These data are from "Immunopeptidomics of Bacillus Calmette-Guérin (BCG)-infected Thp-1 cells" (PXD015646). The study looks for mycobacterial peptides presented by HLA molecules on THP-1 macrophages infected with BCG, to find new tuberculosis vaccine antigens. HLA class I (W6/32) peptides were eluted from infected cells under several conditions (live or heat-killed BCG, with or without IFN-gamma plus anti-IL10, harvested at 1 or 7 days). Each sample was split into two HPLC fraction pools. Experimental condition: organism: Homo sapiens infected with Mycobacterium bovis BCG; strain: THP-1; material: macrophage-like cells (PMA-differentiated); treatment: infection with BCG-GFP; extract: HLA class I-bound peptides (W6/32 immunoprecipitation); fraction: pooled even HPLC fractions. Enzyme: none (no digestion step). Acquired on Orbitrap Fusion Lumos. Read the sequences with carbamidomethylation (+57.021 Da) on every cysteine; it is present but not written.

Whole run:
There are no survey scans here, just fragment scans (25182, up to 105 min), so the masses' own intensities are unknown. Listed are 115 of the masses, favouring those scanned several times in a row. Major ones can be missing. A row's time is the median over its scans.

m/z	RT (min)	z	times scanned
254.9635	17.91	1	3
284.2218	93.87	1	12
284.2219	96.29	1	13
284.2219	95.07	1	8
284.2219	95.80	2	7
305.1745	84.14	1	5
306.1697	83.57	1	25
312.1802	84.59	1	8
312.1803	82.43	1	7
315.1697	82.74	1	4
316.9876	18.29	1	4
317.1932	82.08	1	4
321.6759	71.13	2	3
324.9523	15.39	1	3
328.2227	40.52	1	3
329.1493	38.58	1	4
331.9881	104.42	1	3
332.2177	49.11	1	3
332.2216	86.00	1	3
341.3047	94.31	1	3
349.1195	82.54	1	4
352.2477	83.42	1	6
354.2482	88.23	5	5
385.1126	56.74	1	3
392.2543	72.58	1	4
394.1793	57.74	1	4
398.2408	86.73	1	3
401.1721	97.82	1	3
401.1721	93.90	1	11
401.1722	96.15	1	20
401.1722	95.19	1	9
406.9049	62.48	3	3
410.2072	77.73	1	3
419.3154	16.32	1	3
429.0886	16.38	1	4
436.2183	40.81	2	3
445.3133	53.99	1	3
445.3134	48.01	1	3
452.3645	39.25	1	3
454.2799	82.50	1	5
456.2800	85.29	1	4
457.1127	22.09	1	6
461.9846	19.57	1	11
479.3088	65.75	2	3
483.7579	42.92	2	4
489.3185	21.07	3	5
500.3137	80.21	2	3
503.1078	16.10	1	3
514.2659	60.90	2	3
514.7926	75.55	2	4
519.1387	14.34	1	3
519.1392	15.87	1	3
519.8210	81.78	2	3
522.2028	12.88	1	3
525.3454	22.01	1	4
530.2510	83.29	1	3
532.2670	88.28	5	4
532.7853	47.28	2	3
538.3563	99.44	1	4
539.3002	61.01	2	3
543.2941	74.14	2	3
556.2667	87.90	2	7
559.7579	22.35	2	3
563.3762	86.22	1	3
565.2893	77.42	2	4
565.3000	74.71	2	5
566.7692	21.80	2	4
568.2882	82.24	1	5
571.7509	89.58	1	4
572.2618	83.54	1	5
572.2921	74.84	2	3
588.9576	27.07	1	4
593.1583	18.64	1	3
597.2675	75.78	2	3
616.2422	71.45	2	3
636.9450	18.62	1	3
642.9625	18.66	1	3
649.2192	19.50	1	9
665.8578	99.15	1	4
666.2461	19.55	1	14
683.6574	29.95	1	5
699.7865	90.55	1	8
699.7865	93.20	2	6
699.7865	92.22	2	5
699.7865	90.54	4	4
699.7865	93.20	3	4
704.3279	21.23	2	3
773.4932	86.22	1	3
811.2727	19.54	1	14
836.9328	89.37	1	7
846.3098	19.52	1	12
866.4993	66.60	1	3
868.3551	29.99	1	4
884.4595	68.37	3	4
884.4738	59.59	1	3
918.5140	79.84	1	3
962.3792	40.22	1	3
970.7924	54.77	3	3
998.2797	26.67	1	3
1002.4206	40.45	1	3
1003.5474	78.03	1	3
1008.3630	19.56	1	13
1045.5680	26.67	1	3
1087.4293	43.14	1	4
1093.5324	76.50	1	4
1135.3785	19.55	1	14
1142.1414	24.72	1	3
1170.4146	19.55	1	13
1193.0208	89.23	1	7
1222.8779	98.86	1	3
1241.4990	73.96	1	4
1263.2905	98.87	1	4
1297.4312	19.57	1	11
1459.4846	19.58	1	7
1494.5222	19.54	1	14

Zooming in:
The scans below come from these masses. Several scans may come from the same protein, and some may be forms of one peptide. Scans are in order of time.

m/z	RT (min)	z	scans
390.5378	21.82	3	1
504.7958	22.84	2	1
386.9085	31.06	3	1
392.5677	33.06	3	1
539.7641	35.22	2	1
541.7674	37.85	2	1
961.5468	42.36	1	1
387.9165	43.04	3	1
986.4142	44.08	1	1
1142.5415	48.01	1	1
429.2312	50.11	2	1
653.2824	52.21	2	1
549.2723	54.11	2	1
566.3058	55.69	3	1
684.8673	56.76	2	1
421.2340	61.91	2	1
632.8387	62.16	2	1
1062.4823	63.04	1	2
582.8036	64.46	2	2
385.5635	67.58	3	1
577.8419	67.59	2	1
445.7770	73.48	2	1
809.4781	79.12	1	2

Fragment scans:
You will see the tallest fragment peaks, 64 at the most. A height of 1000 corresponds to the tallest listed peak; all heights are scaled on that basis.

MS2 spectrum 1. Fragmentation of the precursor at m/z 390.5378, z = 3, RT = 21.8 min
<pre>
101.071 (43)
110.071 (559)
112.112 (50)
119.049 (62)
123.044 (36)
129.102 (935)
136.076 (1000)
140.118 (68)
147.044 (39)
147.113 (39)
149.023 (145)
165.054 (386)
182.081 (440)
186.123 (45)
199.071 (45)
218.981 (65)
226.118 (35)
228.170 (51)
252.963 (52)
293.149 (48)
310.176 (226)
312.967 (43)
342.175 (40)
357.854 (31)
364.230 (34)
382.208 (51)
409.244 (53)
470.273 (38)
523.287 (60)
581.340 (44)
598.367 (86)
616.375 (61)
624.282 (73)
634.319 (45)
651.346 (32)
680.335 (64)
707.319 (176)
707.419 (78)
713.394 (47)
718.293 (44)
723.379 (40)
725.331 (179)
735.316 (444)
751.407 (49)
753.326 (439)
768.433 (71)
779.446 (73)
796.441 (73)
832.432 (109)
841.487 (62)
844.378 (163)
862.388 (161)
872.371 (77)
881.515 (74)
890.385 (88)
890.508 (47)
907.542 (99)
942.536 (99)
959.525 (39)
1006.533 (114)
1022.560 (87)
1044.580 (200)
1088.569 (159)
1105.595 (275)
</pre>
Assigned peaks:
y1 182.081
y2 310.176
y3 409.244
y4 523.287
y5 651.346
y6 779.446
y7 907.542
y8 1022.560
y2-NH3 293.149
y5-NH3 634.319
y7-NH3 890.508
b2-CH4SO 199.071
internal QNV 342.175
internal KQNV 470.273
imm(Q) 101.071
imm(Y) 136.076
Peptide: M[Oxidation]DKKQNVKY
Reliability: very strong, 99%
Source protein: F-box only protein 42 (FBXO42, Q6P3S6, Homo sapiens)

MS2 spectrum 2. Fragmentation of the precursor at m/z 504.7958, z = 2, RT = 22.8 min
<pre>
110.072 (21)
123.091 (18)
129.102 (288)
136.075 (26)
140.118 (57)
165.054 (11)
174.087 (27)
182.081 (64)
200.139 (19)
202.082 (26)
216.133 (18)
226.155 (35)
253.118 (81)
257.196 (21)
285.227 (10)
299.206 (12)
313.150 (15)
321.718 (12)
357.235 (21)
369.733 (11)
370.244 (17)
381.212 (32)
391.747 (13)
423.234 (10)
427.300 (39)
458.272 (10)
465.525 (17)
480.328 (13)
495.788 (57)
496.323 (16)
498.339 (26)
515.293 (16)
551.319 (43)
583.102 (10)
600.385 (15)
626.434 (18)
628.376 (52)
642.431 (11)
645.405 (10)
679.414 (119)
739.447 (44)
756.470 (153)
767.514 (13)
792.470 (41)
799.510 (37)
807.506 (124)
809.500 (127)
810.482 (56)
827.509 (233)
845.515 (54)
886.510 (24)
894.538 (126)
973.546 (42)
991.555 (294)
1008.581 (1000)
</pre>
Assigned peaks:
y1 182.081
y2 253.118
y3 381.212
y5 551.319
y6 679.414
y7 807.506
y8 894.538
b2 202.082
b4 458.272
b5 515.293
b6 628.376
b7 756.470
b8 827.509
b3-NH3 313.150
b7-NH3 739.447
b7-H2O++ 369.733
b8-H2O 809.500
b8-NH3 810.482
a2 174.087
a6 600.385
a8 799.510
prec-H2O++ 495.788
prec 1008.581
internal KGL 299.206
internal GLKA 370.244
internal KKGL 427.300
imm(Y) 136.075
Peptide: NSKKGLKAY
Reliability: very strong, 98%
Source protein: Myomegalin (PDE4DIP, Q5VU43, Homo sapiens)

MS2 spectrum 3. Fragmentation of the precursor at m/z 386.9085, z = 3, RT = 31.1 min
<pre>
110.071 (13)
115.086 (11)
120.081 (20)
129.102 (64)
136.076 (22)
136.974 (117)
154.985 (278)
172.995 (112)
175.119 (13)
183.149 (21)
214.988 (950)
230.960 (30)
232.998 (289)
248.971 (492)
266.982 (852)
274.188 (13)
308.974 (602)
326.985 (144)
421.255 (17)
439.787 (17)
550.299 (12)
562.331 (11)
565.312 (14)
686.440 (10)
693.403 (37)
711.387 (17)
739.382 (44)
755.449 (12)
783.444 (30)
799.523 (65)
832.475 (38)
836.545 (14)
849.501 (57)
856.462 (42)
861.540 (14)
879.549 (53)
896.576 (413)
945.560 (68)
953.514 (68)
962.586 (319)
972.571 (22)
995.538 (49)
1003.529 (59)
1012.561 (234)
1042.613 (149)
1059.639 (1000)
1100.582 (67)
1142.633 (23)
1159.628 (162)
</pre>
Assigned peaks:
y4 565.312
y5 693.403
y6 849.501
y7 962.586
y8 1059.639
y6-NH3 832.475
y7-NH3 945.560
y8-NH3 1042.613
imm(Y) 136.076
Peptide: VPIRKNLRY
Reliability: very strong, 99%
Source protein: NFX1-type zinc finger-containing protein 1 (ZNFX1, Q9P2E3, Homo sapiens)
Another precursor seems to contribute: RPREAEVRF, charge 3, m/z 387.22; its peaks: y3 421.255, y4 550.299, b6 739.382, y8 1003.529

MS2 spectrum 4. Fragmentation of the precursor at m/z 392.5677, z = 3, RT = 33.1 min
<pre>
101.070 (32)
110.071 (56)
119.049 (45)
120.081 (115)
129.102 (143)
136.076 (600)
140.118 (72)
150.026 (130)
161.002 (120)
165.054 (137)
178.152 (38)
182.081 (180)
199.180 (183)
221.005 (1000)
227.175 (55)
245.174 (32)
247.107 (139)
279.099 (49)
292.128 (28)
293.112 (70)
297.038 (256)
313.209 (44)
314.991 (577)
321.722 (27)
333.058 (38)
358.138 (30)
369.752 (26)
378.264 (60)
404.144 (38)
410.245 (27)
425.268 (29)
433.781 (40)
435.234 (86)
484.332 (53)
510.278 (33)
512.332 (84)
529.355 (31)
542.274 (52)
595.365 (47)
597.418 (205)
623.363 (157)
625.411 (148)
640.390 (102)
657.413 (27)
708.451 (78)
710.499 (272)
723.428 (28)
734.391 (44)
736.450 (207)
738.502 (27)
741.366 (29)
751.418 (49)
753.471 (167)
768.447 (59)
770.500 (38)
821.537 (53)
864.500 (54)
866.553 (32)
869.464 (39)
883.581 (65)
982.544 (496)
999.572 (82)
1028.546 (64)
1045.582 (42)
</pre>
Assigned peaks:
y1 182.081
b2 227.175
b5 625.411
b5++ 313.209
b6 738.502
b6++ 369.752
b7 866.553
b7++ 433.781
y2-H2O 292.128
y2-NH3 293.112
y8-NH3 1045.582
b7-NH3++ 425.268
a2 199.180
a5 597.418
a6 710.499
internal LKRN 512.332
imm(Q) 101.070
imm(Y) 136.076
Peptide: ILKRNIQQY
Reliability: very strong, 99%
Source protein: cAMP-dependent protein kinase type I-alpha regulatory subunit (PRKAR1A, P10644, Homo sapiens)

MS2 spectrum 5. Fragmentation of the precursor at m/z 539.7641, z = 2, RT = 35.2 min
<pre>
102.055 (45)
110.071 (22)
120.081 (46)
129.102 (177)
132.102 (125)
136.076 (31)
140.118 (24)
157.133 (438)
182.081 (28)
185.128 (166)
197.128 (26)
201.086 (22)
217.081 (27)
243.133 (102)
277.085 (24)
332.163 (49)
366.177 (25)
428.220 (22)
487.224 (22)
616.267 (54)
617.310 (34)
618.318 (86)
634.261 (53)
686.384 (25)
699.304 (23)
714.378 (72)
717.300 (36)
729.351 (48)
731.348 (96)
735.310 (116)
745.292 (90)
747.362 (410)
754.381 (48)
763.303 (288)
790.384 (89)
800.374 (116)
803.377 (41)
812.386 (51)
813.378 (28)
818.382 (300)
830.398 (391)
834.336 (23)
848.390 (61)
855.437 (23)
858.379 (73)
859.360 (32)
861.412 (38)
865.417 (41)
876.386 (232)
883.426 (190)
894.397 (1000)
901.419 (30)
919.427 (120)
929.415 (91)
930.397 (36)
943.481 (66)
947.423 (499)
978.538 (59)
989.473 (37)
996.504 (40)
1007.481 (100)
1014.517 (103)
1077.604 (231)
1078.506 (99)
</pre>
Assigned peaks:
y1 132.102
y5 618.318
y6 747.362
y7 894.397
y8 1007.481
b2 185.128
b3 332.163
b5 617.310
b6 731.348
b6++ 366.177
b7 818.382
b8 947.423
y2-H2O 243.133
y6-H2O 729.351
y7-CH4SO 830.398
y7-H2O 876.386
y8-CH4SO 943.481
y8-H2O 989.473
b7-CH4SO 754.381
b7-H2O 800.374
b8-CH4SO 883.426
b8-H2O 929.415
b8-NH3 930.397
a2 157.133
a7 790.384
a8 919.427
internal SE 217.081
internal M[Oxidation]E 277.085
internal ERNS 487.224
imm(E) 102.055
Peptide: ALM[Oxidation]ERNSEL
Reliability: very strong, 99%
Source protein: Myomegalin (PDE4DIP, Q5VU43, Homo sapiens)

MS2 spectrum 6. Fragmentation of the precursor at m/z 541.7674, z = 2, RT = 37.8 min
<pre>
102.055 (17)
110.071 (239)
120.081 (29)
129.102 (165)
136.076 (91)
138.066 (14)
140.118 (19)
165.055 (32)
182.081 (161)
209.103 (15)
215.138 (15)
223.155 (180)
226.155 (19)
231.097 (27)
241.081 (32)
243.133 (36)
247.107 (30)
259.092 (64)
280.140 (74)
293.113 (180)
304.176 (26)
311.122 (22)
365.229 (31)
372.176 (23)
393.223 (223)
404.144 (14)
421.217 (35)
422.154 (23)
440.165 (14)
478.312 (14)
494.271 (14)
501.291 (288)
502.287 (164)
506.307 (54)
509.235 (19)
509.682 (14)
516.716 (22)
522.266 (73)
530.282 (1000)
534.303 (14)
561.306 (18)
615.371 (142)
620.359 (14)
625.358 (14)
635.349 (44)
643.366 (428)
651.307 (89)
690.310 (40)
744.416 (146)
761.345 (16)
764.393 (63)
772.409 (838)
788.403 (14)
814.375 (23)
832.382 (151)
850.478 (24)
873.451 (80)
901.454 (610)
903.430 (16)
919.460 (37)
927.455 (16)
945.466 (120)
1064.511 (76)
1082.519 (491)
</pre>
Assigned peaks:
y1 182.081
y2 311.122
y3 440.165
y5 690.310
y6 761.345
y7 832.382
y8 945.466
b4 393.223
b5 530.282
b6 643.366
b7 772.409
b8 901.454
y2-H2O 293.113
y3-H2O 422.154
y7-H2O 814.375
y8-H2O 927.455
b3-H2O 304.176
b6-H2O 625.358
a2 223.155
a4 365.229
a5 502.287
a6 615.371
a7 744.416
a8 873.451
prec 1082.519
internal AH 209.103
internal IE-CO 215.138
internal EE-CO 231.097
internal EE-H2O 241.081
internal IE 243.133
internal EE 259.092
internal AAH 280.140
internal IEE 372.176
internal HIEE 509.235
imm(E) 102.055
imm(H) 110.071
imm(Y) 136.076
Peptide: HLAAHIEEY
Reliability: very strong, 99%
Source protein: Type II inositol 1,4,5-trisphosphate 5-phosphatase (INPP5B, P32019, Homo sapiens)

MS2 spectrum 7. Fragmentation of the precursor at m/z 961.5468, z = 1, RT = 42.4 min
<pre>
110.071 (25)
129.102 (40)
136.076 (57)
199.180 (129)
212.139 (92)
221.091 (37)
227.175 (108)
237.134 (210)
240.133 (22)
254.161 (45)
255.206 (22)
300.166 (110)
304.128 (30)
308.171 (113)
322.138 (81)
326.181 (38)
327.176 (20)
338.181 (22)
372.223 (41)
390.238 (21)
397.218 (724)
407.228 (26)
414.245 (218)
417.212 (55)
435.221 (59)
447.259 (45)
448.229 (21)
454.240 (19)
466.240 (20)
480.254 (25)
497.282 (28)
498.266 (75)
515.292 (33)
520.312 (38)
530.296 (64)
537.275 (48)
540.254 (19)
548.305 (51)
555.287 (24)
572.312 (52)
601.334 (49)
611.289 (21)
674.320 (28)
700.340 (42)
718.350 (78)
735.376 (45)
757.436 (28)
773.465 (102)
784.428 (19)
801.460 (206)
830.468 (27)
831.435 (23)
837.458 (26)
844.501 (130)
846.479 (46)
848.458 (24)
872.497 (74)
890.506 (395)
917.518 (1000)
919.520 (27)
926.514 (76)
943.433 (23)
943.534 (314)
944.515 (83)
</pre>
Assigned peaks:
y4 414.245
y5 515.292
y6 572.312
y7 735.376
y8 848.458
b2 227.175
b3 390.238
b4 447.259
b5 548.305
b7 801.460
b8 872.497
y4-NH3 397.218
y5-H2O 497.282
y5-NH3 498.266
y6-NH3 555.287
y7-NH3 718.350
y8-NH3 831.435
b5-H2O 530.296
b7-NH3 784.428
a2 199.180
a5 520.312
a7 773.465
a8 844.501
prec-H2O 943.534
prec-NH3 944.515
internal YG 221.091
internal PR 254.161
internal YGT-H2O 304.128
internal YGT 322.138
internal IYGT 435.221
imm(Y) 136.076
Peptide: LIYGTPRAA
Reliability: very strong, 99%
Source protein: cAMP-dependent protein kinase type I-alpha regulatory subunit (PRKAR1A, P10644, Homo sapiens) (or a close relative)

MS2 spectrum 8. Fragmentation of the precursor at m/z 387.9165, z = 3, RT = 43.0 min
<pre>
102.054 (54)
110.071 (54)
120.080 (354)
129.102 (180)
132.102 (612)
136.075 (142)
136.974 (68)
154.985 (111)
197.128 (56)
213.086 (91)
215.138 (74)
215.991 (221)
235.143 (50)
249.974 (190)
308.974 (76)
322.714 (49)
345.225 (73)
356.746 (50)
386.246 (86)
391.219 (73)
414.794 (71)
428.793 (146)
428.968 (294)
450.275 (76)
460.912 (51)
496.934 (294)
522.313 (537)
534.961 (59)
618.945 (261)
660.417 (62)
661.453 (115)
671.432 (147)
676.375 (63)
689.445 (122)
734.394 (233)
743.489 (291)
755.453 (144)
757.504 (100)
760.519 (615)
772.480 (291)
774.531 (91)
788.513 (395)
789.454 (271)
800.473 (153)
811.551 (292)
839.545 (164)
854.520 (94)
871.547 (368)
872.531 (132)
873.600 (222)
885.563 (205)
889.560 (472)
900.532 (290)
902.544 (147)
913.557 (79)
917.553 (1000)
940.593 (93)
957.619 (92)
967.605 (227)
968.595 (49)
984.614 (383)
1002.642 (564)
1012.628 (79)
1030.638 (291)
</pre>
Assigned peaks:
y1 132.102
b5 689.445
b5++ 345.225
b6 788.513
b7 917.553
b8 1030.638
y7-H2O 902.544
b5-H2O 671.432
b6-NH3++ 386.246
b7-NH3 900.532
b7-H2O++ 450.275
b8-H2O 1012.628
a5 661.453
a6 760.519
a7 889.560
a8 1002.642
imm(E) 102.054
imm(Y) 136.075
Peptide: KLRKYVELL
Reliability: strong, 95%
Source protein: Inactive ubiquitin thioesterase OTULINL (OTULINL, Q9NUU6, Homo sapiens)

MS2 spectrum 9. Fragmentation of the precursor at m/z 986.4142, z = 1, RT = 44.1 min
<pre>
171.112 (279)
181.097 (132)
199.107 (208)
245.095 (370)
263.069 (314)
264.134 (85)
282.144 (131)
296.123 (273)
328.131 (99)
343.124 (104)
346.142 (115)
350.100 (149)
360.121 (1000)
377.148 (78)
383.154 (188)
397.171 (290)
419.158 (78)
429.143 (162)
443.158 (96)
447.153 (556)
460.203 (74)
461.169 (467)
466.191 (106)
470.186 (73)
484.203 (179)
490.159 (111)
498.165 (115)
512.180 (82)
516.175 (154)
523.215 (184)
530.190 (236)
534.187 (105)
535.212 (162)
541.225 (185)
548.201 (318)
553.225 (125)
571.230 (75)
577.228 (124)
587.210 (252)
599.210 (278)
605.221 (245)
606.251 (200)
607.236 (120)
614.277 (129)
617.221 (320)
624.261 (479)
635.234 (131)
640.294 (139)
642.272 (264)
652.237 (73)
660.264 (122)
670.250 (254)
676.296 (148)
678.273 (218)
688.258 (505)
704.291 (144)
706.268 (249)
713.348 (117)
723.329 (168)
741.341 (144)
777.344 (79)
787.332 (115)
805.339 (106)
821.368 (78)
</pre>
Assigned peaks:
b2 199.107
b3 346.142
b4 461.169
b5 548.201
b6 635.234
b7 706.268
b8 805.339
y8-CH4SO 821.368
b3-CH4SO 282.144
b4-CH4SO 397.171
b4-H2O 443.158
b5-CH4SO 484.203
b5-H2O 530.190
b6-CH4SO 571.230
b6-H2O 617.221
b7-CH4SO 642.272
b7-H2O 688.258
b8-CH4SO 741.341
b8-H2O 787.332
a2 171.112
a6 607.236
a7 678.273
a8 777.344
internal M[Oxidation]DS 350.100
internal PM[Oxidation]D 360.121
internal PM[Oxidation]DS 447.153
internal PM[Oxidation]DSS 534.187
internal PM[Oxidation]DSSA 605.221
Peptide: TPM[Oxidation]DSSAVY
Reliability: very strong, 99%
Source protein: HMG box-containing protein 1 (HBP1, O60381, Homo sapiens)

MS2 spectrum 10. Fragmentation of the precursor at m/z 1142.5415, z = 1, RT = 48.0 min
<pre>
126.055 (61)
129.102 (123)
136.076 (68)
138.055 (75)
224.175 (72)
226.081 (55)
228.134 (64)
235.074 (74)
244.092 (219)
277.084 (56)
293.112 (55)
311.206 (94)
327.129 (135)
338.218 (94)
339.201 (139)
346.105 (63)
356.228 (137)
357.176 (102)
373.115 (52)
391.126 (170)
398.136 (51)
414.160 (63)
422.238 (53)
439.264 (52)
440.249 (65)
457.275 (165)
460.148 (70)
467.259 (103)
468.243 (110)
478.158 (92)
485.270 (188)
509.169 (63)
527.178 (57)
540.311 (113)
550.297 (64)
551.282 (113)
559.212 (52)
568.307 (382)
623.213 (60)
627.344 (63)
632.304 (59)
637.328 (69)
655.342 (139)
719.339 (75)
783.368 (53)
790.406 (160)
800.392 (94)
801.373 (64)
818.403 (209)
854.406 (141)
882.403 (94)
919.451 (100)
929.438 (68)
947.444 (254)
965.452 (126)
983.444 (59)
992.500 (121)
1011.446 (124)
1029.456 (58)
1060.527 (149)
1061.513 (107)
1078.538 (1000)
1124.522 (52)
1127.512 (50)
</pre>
Assigned peaks:
b3 356.228
b4 485.270
b5 632.304
b6 719.339
b7 882.403
b8 1011.446
b4-H2O 467.259
b4-NH3 468.243
b5-CH4SO 568.307
b6-CH4SO 655.342
b7-CH4SO 818.403
b8-CH4SO 947.444
a4 457.275
a7 854.406
a8 983.444
prec-CH4SO 1078.538
prec-H2O 1124.522
imm(Y) 136.076
Peptide: KLNEM[Oxidation]SYEL
Reliability: strong, 90%
Source protein: Myomegalin (PDE4DIP, Q5VU43, Homo sapiens)

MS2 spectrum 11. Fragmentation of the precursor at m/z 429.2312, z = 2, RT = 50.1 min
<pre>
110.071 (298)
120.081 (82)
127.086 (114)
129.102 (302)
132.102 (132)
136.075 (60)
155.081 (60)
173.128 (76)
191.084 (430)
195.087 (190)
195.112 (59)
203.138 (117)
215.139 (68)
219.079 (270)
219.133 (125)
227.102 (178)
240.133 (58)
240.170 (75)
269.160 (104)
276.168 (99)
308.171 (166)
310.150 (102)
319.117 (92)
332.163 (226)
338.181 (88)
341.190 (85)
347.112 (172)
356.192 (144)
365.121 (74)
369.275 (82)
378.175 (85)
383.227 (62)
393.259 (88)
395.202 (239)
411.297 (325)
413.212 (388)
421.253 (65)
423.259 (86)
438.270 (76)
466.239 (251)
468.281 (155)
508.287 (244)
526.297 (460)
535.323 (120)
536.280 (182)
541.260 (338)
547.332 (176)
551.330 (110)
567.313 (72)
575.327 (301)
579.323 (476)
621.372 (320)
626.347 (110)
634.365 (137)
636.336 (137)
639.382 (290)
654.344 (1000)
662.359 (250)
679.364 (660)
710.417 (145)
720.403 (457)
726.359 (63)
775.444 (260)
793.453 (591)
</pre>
Assigned peaks:
y1 132.102
y2 219.133
y3 356.192
y4 413.212
y5 526.297
y6 639.382
y7 710.417
b2 219.079
b3 332.163
b7 726.359
y3-H2O 338.181
y4-H2O 395.202
y5-H2O 508.287
y6-H2O 621.372
b2-CH4SO 155.081
b5-CH4SO 438.270
b6-CH4SO 575.327
b7-CH4SO 662.359
a2 191.084
internal LGH 308.171
internal LLGH 421.253
imm(H) 110.071
Peptide: M[Oxidation]ALLGHSL
Reliability: very strong, 99%
Source protein: Pyridoxal-dependent decarboxylase domain-containing protein 1 (PDXDC1, Q6P996, Homo sapiens)

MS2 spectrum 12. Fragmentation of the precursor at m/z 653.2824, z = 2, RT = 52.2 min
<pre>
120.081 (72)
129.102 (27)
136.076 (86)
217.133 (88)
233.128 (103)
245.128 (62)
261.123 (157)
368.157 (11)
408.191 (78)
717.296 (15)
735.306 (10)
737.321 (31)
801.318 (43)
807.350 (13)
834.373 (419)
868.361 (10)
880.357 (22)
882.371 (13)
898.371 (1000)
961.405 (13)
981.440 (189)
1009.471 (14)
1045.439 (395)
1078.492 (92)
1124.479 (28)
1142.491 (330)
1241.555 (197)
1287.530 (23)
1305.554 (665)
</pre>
Assigned peaks:
y6 801.318
y7 898.371
y8 1045.439
y9 1142.491
b2 261.123
b3 408.191
b9 1124.479
y6-CH4SO 737.321
y7-CH4SO 834.373
y7-H2O 880.357
y8-CH4SO 981.440
y9-CH4SO 1078.492
a2 233.128
prec 1305.554
internal PF-CO 217.133
internal PF 245.128
internal PM[Oxidation]SNRD 717.296
imm(F) 120.081
imm(Y) 136.076
Peptide: YPFPM[Oxidation]SNRDY
Reliability: very strong, 99%
Source protein: Phosphatidylcholine transfer protein (PCTP, Q9UKL6, Homo sapiens)

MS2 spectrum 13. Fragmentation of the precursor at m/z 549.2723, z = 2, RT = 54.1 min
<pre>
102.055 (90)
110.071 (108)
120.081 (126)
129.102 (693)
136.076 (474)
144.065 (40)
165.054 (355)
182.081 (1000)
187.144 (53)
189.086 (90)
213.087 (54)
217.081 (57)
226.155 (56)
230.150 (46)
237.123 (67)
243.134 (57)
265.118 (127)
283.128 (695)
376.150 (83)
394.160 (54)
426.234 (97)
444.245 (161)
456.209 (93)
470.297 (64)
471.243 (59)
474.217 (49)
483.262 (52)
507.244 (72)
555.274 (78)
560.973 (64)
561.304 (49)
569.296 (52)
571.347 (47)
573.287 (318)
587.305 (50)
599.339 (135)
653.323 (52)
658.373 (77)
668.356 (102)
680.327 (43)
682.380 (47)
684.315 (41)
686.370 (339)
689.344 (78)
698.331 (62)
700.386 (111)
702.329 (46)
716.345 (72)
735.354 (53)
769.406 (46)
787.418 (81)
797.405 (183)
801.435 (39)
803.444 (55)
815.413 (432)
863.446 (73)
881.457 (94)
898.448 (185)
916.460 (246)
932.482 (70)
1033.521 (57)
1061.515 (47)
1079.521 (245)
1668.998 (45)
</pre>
Assigned peaks:
y1 182.081
y2 283.128
y7 881.457
b2 217.081
b4 444.245
b5 573.287
b6 686.370
b7 815.413
b8 916.460
y2-H2O 265.118
y3-H2O 394.160
y4-H2O 507.244
y6-H2O 735.354
y7-H2O 863.446
b4-H2O 426.234
b5-H2O 555.274
b6-H2O 668.356
b7-H2O 797.405
b8-H2O 898.448
a2 189.086
a6 658.373
a7 787.418
internal TK 230.150
internal EL 243.134
internal KVEL 470.297
internal VELE 471.243
imm(E) 102.055
imm(Y) 136.076
Peptide: DTKVELETY
Reliability: very strong, 99%
Source protein: RUN and FYVE domain-containing protein 1 (RUFY1, Q96T51, Homo sapiens)

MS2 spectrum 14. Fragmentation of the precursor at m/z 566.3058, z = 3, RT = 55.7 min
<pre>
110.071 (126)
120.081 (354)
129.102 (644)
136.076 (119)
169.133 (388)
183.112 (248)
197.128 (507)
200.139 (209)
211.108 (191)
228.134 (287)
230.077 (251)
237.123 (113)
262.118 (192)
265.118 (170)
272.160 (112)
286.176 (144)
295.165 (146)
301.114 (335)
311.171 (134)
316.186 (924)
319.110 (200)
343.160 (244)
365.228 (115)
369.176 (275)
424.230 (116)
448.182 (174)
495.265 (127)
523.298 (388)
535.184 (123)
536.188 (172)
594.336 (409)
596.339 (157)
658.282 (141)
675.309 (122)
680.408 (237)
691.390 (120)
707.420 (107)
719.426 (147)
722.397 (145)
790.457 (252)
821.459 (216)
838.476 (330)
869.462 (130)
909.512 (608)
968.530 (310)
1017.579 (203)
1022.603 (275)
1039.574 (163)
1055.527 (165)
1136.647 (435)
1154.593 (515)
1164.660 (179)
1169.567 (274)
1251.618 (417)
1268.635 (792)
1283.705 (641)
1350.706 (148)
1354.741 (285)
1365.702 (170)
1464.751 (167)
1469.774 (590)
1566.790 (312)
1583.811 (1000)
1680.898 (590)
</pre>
Assigned peaks:
y3 316.186
y6 680.408
y8 838.476
y9 909.512
y10 1022.603
y11 1136.647
y12 1283.705
y13 1354.741
y14 1469.774
y15 1583.811
b2 228.134
b3 343.160
b6 675.309
y15-NH3 1566.790
b2-NH3 211.108
b6-NH3 658.282
a2 200.139
internal VP-CO 169.133
internal VP 197.128
internal ND 230.077
internal FN 262.118
internal LAS 272.160
internal NDA 301.114
internal HKV 365.228
internal SAHK 424.230
internal NDAF 448.182
imm(H) 110.071
imm(F) 120.081
Peptide: INDAFNLASAHKVPVT
Reliability: very strong, 99%
Source protein: Aminopeptidase N (ANPEP, P15144, Homo sapiens)

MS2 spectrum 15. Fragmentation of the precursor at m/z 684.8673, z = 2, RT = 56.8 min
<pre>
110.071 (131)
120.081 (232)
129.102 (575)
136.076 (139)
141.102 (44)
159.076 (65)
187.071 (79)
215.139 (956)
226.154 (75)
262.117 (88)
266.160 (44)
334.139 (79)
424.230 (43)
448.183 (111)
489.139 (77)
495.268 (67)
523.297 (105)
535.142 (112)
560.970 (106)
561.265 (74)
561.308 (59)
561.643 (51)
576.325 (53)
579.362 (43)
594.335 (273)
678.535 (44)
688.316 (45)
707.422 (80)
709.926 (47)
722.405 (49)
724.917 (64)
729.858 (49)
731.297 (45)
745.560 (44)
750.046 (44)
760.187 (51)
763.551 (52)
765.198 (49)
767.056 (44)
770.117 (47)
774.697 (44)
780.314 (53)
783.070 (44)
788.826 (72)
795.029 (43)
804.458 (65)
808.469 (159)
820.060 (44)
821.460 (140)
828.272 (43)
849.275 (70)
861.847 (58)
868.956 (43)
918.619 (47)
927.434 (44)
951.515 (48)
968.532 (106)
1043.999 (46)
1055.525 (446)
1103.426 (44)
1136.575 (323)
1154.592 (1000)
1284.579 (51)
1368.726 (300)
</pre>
Assigned peaks:
y2 215.139
y5 579.362
y8 808.469
b2 187.071
b3 334.139
b4 448.183
b5 561.265
b9 927.434
b10 1055.525
b11 1154.592
b11-H2O 1136.575
a2 159.076
prec 1368.726
internal FN 262.117
internal HK 266.160
internal SAHK 424.230
imm(H) 110.071
imm(F) 120.081
Peptide: DAFNLASAHKVPV
Reliability: very strong, 99%
Source protein: Aminopeptidase N (ANPEP, P15144, Homo sapiens)

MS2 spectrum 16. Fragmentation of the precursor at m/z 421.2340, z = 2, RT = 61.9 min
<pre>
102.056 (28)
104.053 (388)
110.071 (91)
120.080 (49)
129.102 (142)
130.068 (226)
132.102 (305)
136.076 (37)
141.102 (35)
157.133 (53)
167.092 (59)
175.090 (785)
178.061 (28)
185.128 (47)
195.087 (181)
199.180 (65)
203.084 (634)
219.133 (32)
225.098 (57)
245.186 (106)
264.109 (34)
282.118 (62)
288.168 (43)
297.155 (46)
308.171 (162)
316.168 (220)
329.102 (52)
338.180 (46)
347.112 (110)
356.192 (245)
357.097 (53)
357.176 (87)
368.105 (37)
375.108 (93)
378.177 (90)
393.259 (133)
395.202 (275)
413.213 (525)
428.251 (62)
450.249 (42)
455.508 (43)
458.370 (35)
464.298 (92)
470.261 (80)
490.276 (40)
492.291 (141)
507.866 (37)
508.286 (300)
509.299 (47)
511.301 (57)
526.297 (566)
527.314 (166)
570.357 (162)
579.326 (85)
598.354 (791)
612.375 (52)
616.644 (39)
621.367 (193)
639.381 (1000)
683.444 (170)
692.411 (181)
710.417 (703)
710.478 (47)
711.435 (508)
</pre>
Against scan 11, this peptide measures about 15.99 Da lighter. Recurring here: scan 11's y1, y2, y3, y4, y5, y6 and y7. Shifted by that mass: that scan's b2 to 203.084, b3 to 316.168.
Assigned peaks:
y1 132.102
y2 219.133
y3 356.192
y4 413.213
y5 526.297
y6 639.381
y7 710.417
b2 203.084
b3 316.168
y3-H2O 338.180
y4-H2O 395.202
y5-H2O 508.286
y6-H2O 621.367
y7-H2O 692.411
a2 175.090
internal AL-CO 157.133
internal GH-CO 167.092
internal AL 185.128
internal GH 195.087
internal HS 225.098
internal GHS-H2O 264.109
internal GHS 282.118
internal LGH 308.171
imm(M) 104.053
imm(H) 110.071
Peptide: MALLGHSL
Reliability: very strong, 99%
Source protein: Pyridoxal-dependent decarboxylase domain-containing protein 1 (PDXDC1, Q6P996, Homo sapiens)

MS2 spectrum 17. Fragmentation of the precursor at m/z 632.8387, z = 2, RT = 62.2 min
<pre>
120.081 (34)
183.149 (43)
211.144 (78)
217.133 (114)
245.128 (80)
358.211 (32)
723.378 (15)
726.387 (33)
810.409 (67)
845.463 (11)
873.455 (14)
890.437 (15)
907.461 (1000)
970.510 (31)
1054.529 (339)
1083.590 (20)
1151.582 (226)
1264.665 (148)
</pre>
Assigned peaks:
y6 723.378
y7 810.409
y8 907.461
y9 1054.529
y10 1151.582
b2 211.144
b3 358.211
b9 970.510
b10 1083.590
y8-NH3 890.437
a2 183.149
prec 1264.665
internal PF-CO 217.133
internal PF 245.128
imm(F) 120.081
Peptide: IPFPSGRTNLY
Reliability: very strong, 99%
Source protein: N-sulphoglucosamine sulphohydrolase (SGSH, P51688, Homo sapiens)

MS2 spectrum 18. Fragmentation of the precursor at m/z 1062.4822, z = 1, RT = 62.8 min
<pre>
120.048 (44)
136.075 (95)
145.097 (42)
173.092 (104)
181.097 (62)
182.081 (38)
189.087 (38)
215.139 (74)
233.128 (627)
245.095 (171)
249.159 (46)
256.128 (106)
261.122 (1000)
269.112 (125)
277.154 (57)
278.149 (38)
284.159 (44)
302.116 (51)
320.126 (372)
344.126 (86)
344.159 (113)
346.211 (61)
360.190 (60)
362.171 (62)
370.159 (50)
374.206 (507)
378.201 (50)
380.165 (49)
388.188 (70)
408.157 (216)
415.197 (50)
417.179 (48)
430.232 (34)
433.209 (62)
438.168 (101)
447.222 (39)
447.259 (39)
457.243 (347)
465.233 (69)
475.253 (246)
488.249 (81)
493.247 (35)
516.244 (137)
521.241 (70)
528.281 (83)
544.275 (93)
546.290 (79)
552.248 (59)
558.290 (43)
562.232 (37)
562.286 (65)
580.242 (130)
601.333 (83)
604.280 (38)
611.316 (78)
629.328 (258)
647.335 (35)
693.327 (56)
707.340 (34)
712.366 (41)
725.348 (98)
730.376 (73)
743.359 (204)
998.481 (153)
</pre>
Assigned peaks:
y1 182.081
y2 269.112
y3 370.159
y6 743.359
b2 173.092
b3 320.126
b4 417.179
b5 580.242
b6 693.327
y4-H2O 465.233
y6-H2O 725.348
b3-CH4SO 256.128
b5-CH4SO 516.244
b5-H2O 562.232
b6-CH4SO 629.328
b7-CH4SO 730.376
a2 145.097
a5 552.248
prec-CH4SO 998.481
imm(Y) 136.075
Peptide: TAM[Oxidation]PYLTSY
Reliability: very strong, 99%
Source protein: YTH domain-containing family protein 2 (YTHDF2, Q9Y5A9, Homo sapiens)

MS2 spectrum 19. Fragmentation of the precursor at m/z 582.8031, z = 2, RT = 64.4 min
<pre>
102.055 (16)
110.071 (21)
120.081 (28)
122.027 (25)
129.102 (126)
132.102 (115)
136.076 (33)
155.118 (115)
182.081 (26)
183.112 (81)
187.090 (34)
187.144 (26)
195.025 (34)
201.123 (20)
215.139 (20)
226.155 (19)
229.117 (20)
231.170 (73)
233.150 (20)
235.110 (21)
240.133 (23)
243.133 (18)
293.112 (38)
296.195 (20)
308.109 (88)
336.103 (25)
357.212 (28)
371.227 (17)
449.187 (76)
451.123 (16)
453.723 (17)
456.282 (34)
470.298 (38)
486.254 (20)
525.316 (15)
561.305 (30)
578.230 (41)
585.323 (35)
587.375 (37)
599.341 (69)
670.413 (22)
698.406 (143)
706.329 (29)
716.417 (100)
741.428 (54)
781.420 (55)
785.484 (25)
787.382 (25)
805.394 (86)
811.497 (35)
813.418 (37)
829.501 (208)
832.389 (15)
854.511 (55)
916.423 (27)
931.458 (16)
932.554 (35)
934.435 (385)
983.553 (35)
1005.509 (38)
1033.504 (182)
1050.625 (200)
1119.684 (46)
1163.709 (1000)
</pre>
Assigned peaks: none made
Peptide: unassigned

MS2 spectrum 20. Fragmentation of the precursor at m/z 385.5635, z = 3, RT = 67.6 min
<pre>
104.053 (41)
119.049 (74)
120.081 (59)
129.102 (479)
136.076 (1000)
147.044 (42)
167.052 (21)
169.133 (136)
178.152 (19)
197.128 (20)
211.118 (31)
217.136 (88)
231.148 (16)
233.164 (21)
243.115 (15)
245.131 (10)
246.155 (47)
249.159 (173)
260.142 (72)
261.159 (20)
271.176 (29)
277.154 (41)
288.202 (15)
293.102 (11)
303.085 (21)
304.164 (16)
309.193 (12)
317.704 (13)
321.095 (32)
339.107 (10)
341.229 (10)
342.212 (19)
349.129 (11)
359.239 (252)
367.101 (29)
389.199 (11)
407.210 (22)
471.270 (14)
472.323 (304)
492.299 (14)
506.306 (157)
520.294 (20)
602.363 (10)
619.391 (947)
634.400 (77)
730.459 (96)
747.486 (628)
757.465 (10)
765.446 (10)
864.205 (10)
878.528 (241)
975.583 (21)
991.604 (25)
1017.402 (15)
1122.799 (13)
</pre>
Assigned peaks:
y2 288.202
y3 359.239
y4 472.323
y5 619.391
y6 747.486
y7 878.528
y8 991.604
b2 277.154
y2-NH3 271.176
y3-H2O 341.229
y3-NH3 342.212
y5-NH3 602.363
y6-NH3 730.459
a2 249.159
internal LM-CO 217.136
internal FL-CO 233.164
internal LM 245.131
internal MK 260.142
internal FL 261.159
internal MKF 407.210
internal LMKF 520.294
imm(M) 104.053
imm(F) 120.081
imm(Y) 136.076
Peptide: YLMKFLARL
Reliability: very strong, 99%
Source protein: Bargin (BARGIN, Q6ZT62, Homo sapiens) (or a close relative)

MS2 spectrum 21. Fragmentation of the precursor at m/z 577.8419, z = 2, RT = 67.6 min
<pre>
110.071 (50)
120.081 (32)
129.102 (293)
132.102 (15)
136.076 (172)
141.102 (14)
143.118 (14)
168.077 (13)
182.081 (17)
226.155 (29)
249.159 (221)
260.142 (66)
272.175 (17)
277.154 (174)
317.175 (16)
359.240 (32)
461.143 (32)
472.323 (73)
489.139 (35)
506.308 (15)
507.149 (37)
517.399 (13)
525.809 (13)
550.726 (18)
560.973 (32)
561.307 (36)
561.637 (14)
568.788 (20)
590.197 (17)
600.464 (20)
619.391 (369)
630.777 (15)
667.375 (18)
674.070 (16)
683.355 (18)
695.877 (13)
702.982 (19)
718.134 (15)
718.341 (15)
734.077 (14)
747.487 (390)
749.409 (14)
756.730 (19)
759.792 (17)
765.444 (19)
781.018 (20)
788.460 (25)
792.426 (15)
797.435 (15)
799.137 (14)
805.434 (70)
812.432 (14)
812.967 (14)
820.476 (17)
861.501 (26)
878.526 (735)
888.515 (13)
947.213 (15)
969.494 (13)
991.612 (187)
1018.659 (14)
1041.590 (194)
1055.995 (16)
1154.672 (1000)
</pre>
Same neutral mass as scan 20, at another charge and at about the same time. The peaks in common include scan 20's b2, y3, y4, y5, y6, y7 and y8.
Assigned peaks:
y1 132.102
y3 359.240
y4 472.323
y5 619.391
y6 747.487
y7 878.526
y8 991.612
b2 277.154
b5 683.355
y7-NH3 861.501
a2 249.159
prec 1154.672
internal MK 260.142
imm(F) 120.081
imm(Y) 136.076
Peptide: YLMKFLARL
Reliability: very strong, 99%
Source protein: Bargin (BARGIN, Q6ZT62, Homo sapiens) (or a close relative)

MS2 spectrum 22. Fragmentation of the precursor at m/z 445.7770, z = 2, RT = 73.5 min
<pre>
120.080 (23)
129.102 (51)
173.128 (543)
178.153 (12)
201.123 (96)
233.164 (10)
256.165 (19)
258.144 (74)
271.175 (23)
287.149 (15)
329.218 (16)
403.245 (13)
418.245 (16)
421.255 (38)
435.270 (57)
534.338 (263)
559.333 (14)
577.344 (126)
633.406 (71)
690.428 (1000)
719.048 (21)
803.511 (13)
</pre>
Assigned peaks:
y3 435.270
y4 534.338
y5 633.406
y6 690.428
y7 803.511
b2 201.123
b3 258.144
y2-NH3 271.175
y3-NH3 418.245
a2 173.128
internal GVV 256.165
internal VFR 403.245
imm(F) 120.080
Peptide: SLGVVFRL
Reliability: very strong, 99%
Source protein: Mitochondrial sodium/calcium exchanger protein (SLC8B1, Q6J4K2, Homo sapiens)

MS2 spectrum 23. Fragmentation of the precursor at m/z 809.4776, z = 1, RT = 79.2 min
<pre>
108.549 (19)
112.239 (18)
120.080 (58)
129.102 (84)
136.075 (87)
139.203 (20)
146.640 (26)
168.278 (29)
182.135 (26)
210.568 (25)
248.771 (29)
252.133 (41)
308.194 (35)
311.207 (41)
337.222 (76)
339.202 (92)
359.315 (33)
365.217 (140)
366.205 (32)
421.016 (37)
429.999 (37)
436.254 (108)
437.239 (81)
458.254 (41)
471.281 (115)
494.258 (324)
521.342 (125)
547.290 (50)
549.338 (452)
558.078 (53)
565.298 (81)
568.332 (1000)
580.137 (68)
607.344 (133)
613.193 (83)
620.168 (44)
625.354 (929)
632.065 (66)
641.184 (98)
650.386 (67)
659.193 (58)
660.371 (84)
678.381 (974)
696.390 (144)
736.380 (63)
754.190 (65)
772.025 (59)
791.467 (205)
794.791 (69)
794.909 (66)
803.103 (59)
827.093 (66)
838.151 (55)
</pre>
Assigned peaks:
y4 471.281
y5 568.332
y6 625.354
y7 696.390
b4 339.202
b5 436.254
b6 549.338
b7 678.381
y6-H2O 607.344
b7-H2O 660.371
a4 311.207
a6 521.342
a7 650.386
prec-H2O 791.467
internal GPP 252.133
internal PPL 308.194
internal GPPL 365.217
internal PPLE 437.239
Peptide: LAGPPLEI
Reliability: very strong, 98%
Source protein: 2-oxoglutarate and iron-dependent oxygenase JMJD4 (JMJD4, Q9H9V9, Homo sapiens)

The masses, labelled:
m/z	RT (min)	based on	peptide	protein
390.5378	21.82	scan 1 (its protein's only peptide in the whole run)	M[Oxidation]DKKQNVKY	FBXO42 (rests on one peptide)
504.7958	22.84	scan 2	NSKKGLKAY	PDE4DIP
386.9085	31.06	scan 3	VPIRKNLRY	ZNFX1
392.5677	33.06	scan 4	ILKRNIQQY	PRKAR1A
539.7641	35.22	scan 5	ALM[Oxidation]ERNSEL	PDE4DIP
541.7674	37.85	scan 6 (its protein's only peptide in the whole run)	HLAAHIEEY	INPP5B (rests on one peptide)
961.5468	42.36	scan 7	LIYGTPRAA	PRKAR1A (or a close relative)
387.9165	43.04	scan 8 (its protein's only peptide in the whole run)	KLRKYVELL	OTULINL (rests on one peptide)
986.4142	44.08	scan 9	TPM[Oxidation]DSSAVY	HBP1
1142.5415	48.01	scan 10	KLNEM[Oxidation]SYEL	PDE4DIP
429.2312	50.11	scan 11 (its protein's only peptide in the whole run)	M[Oxidation]ALLGHSL	PDXDC1 (rests on one peptide)
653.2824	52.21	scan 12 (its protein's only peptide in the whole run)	YPFPM[Oxidation]SNRDY	PCTP (rests on one peptide)
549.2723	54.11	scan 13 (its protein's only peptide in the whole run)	DTKVELETY	RUFY1 (rests on one peptide)
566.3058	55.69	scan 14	INDAFNLASAHKVPVT	ANPEP
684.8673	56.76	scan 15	DAFNLASAHKVPV	ANPEP
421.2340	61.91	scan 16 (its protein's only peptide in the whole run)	MALLGHSL	PDXDC1 (rests on one peptide)
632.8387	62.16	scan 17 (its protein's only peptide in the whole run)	IPFPSGRTNLY	SGSH (rests on one peptide)
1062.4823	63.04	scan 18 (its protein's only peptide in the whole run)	TAM[Oxidation]PYLTSY	YTHDF2 (rests on one peptide)
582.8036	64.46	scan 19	unassigned	-
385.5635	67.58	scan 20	YLMKFLARL	BARGIN (or a close relative)
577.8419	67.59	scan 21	YLMKFLARL	BARGIN (or a close relative)
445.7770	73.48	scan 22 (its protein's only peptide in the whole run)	SLGVVFRL	SLC8B1 (rests on one peptide)
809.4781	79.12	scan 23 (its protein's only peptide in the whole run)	LAGPPLEI	JMJD4 (rests on one peptide)

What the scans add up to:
- Scans 2, 5 and 10: 3 peptides of Myomegalin (PDE4DIP, Q5VU43, Homo sapiens). These scans cover residues 261-269, 669-677 and 2022-2030 of its 2346 residues.
- Scans 4 and 7: 2 peptides of cAMP-dependent protein kinase type I-alpha regulatory subunit (PRKAR1A, P10644, Homo sapiens). These scans cover residues 205-213 and 365-373 of its 381 residues. 1 of the peptides could also come from a close relative.
- Scans 14 and 15: 2 peptides of Aminopeptidase N (ANPEP, P15144, Homo sapiens). These scans cover residues 662-677 of its 967 residues.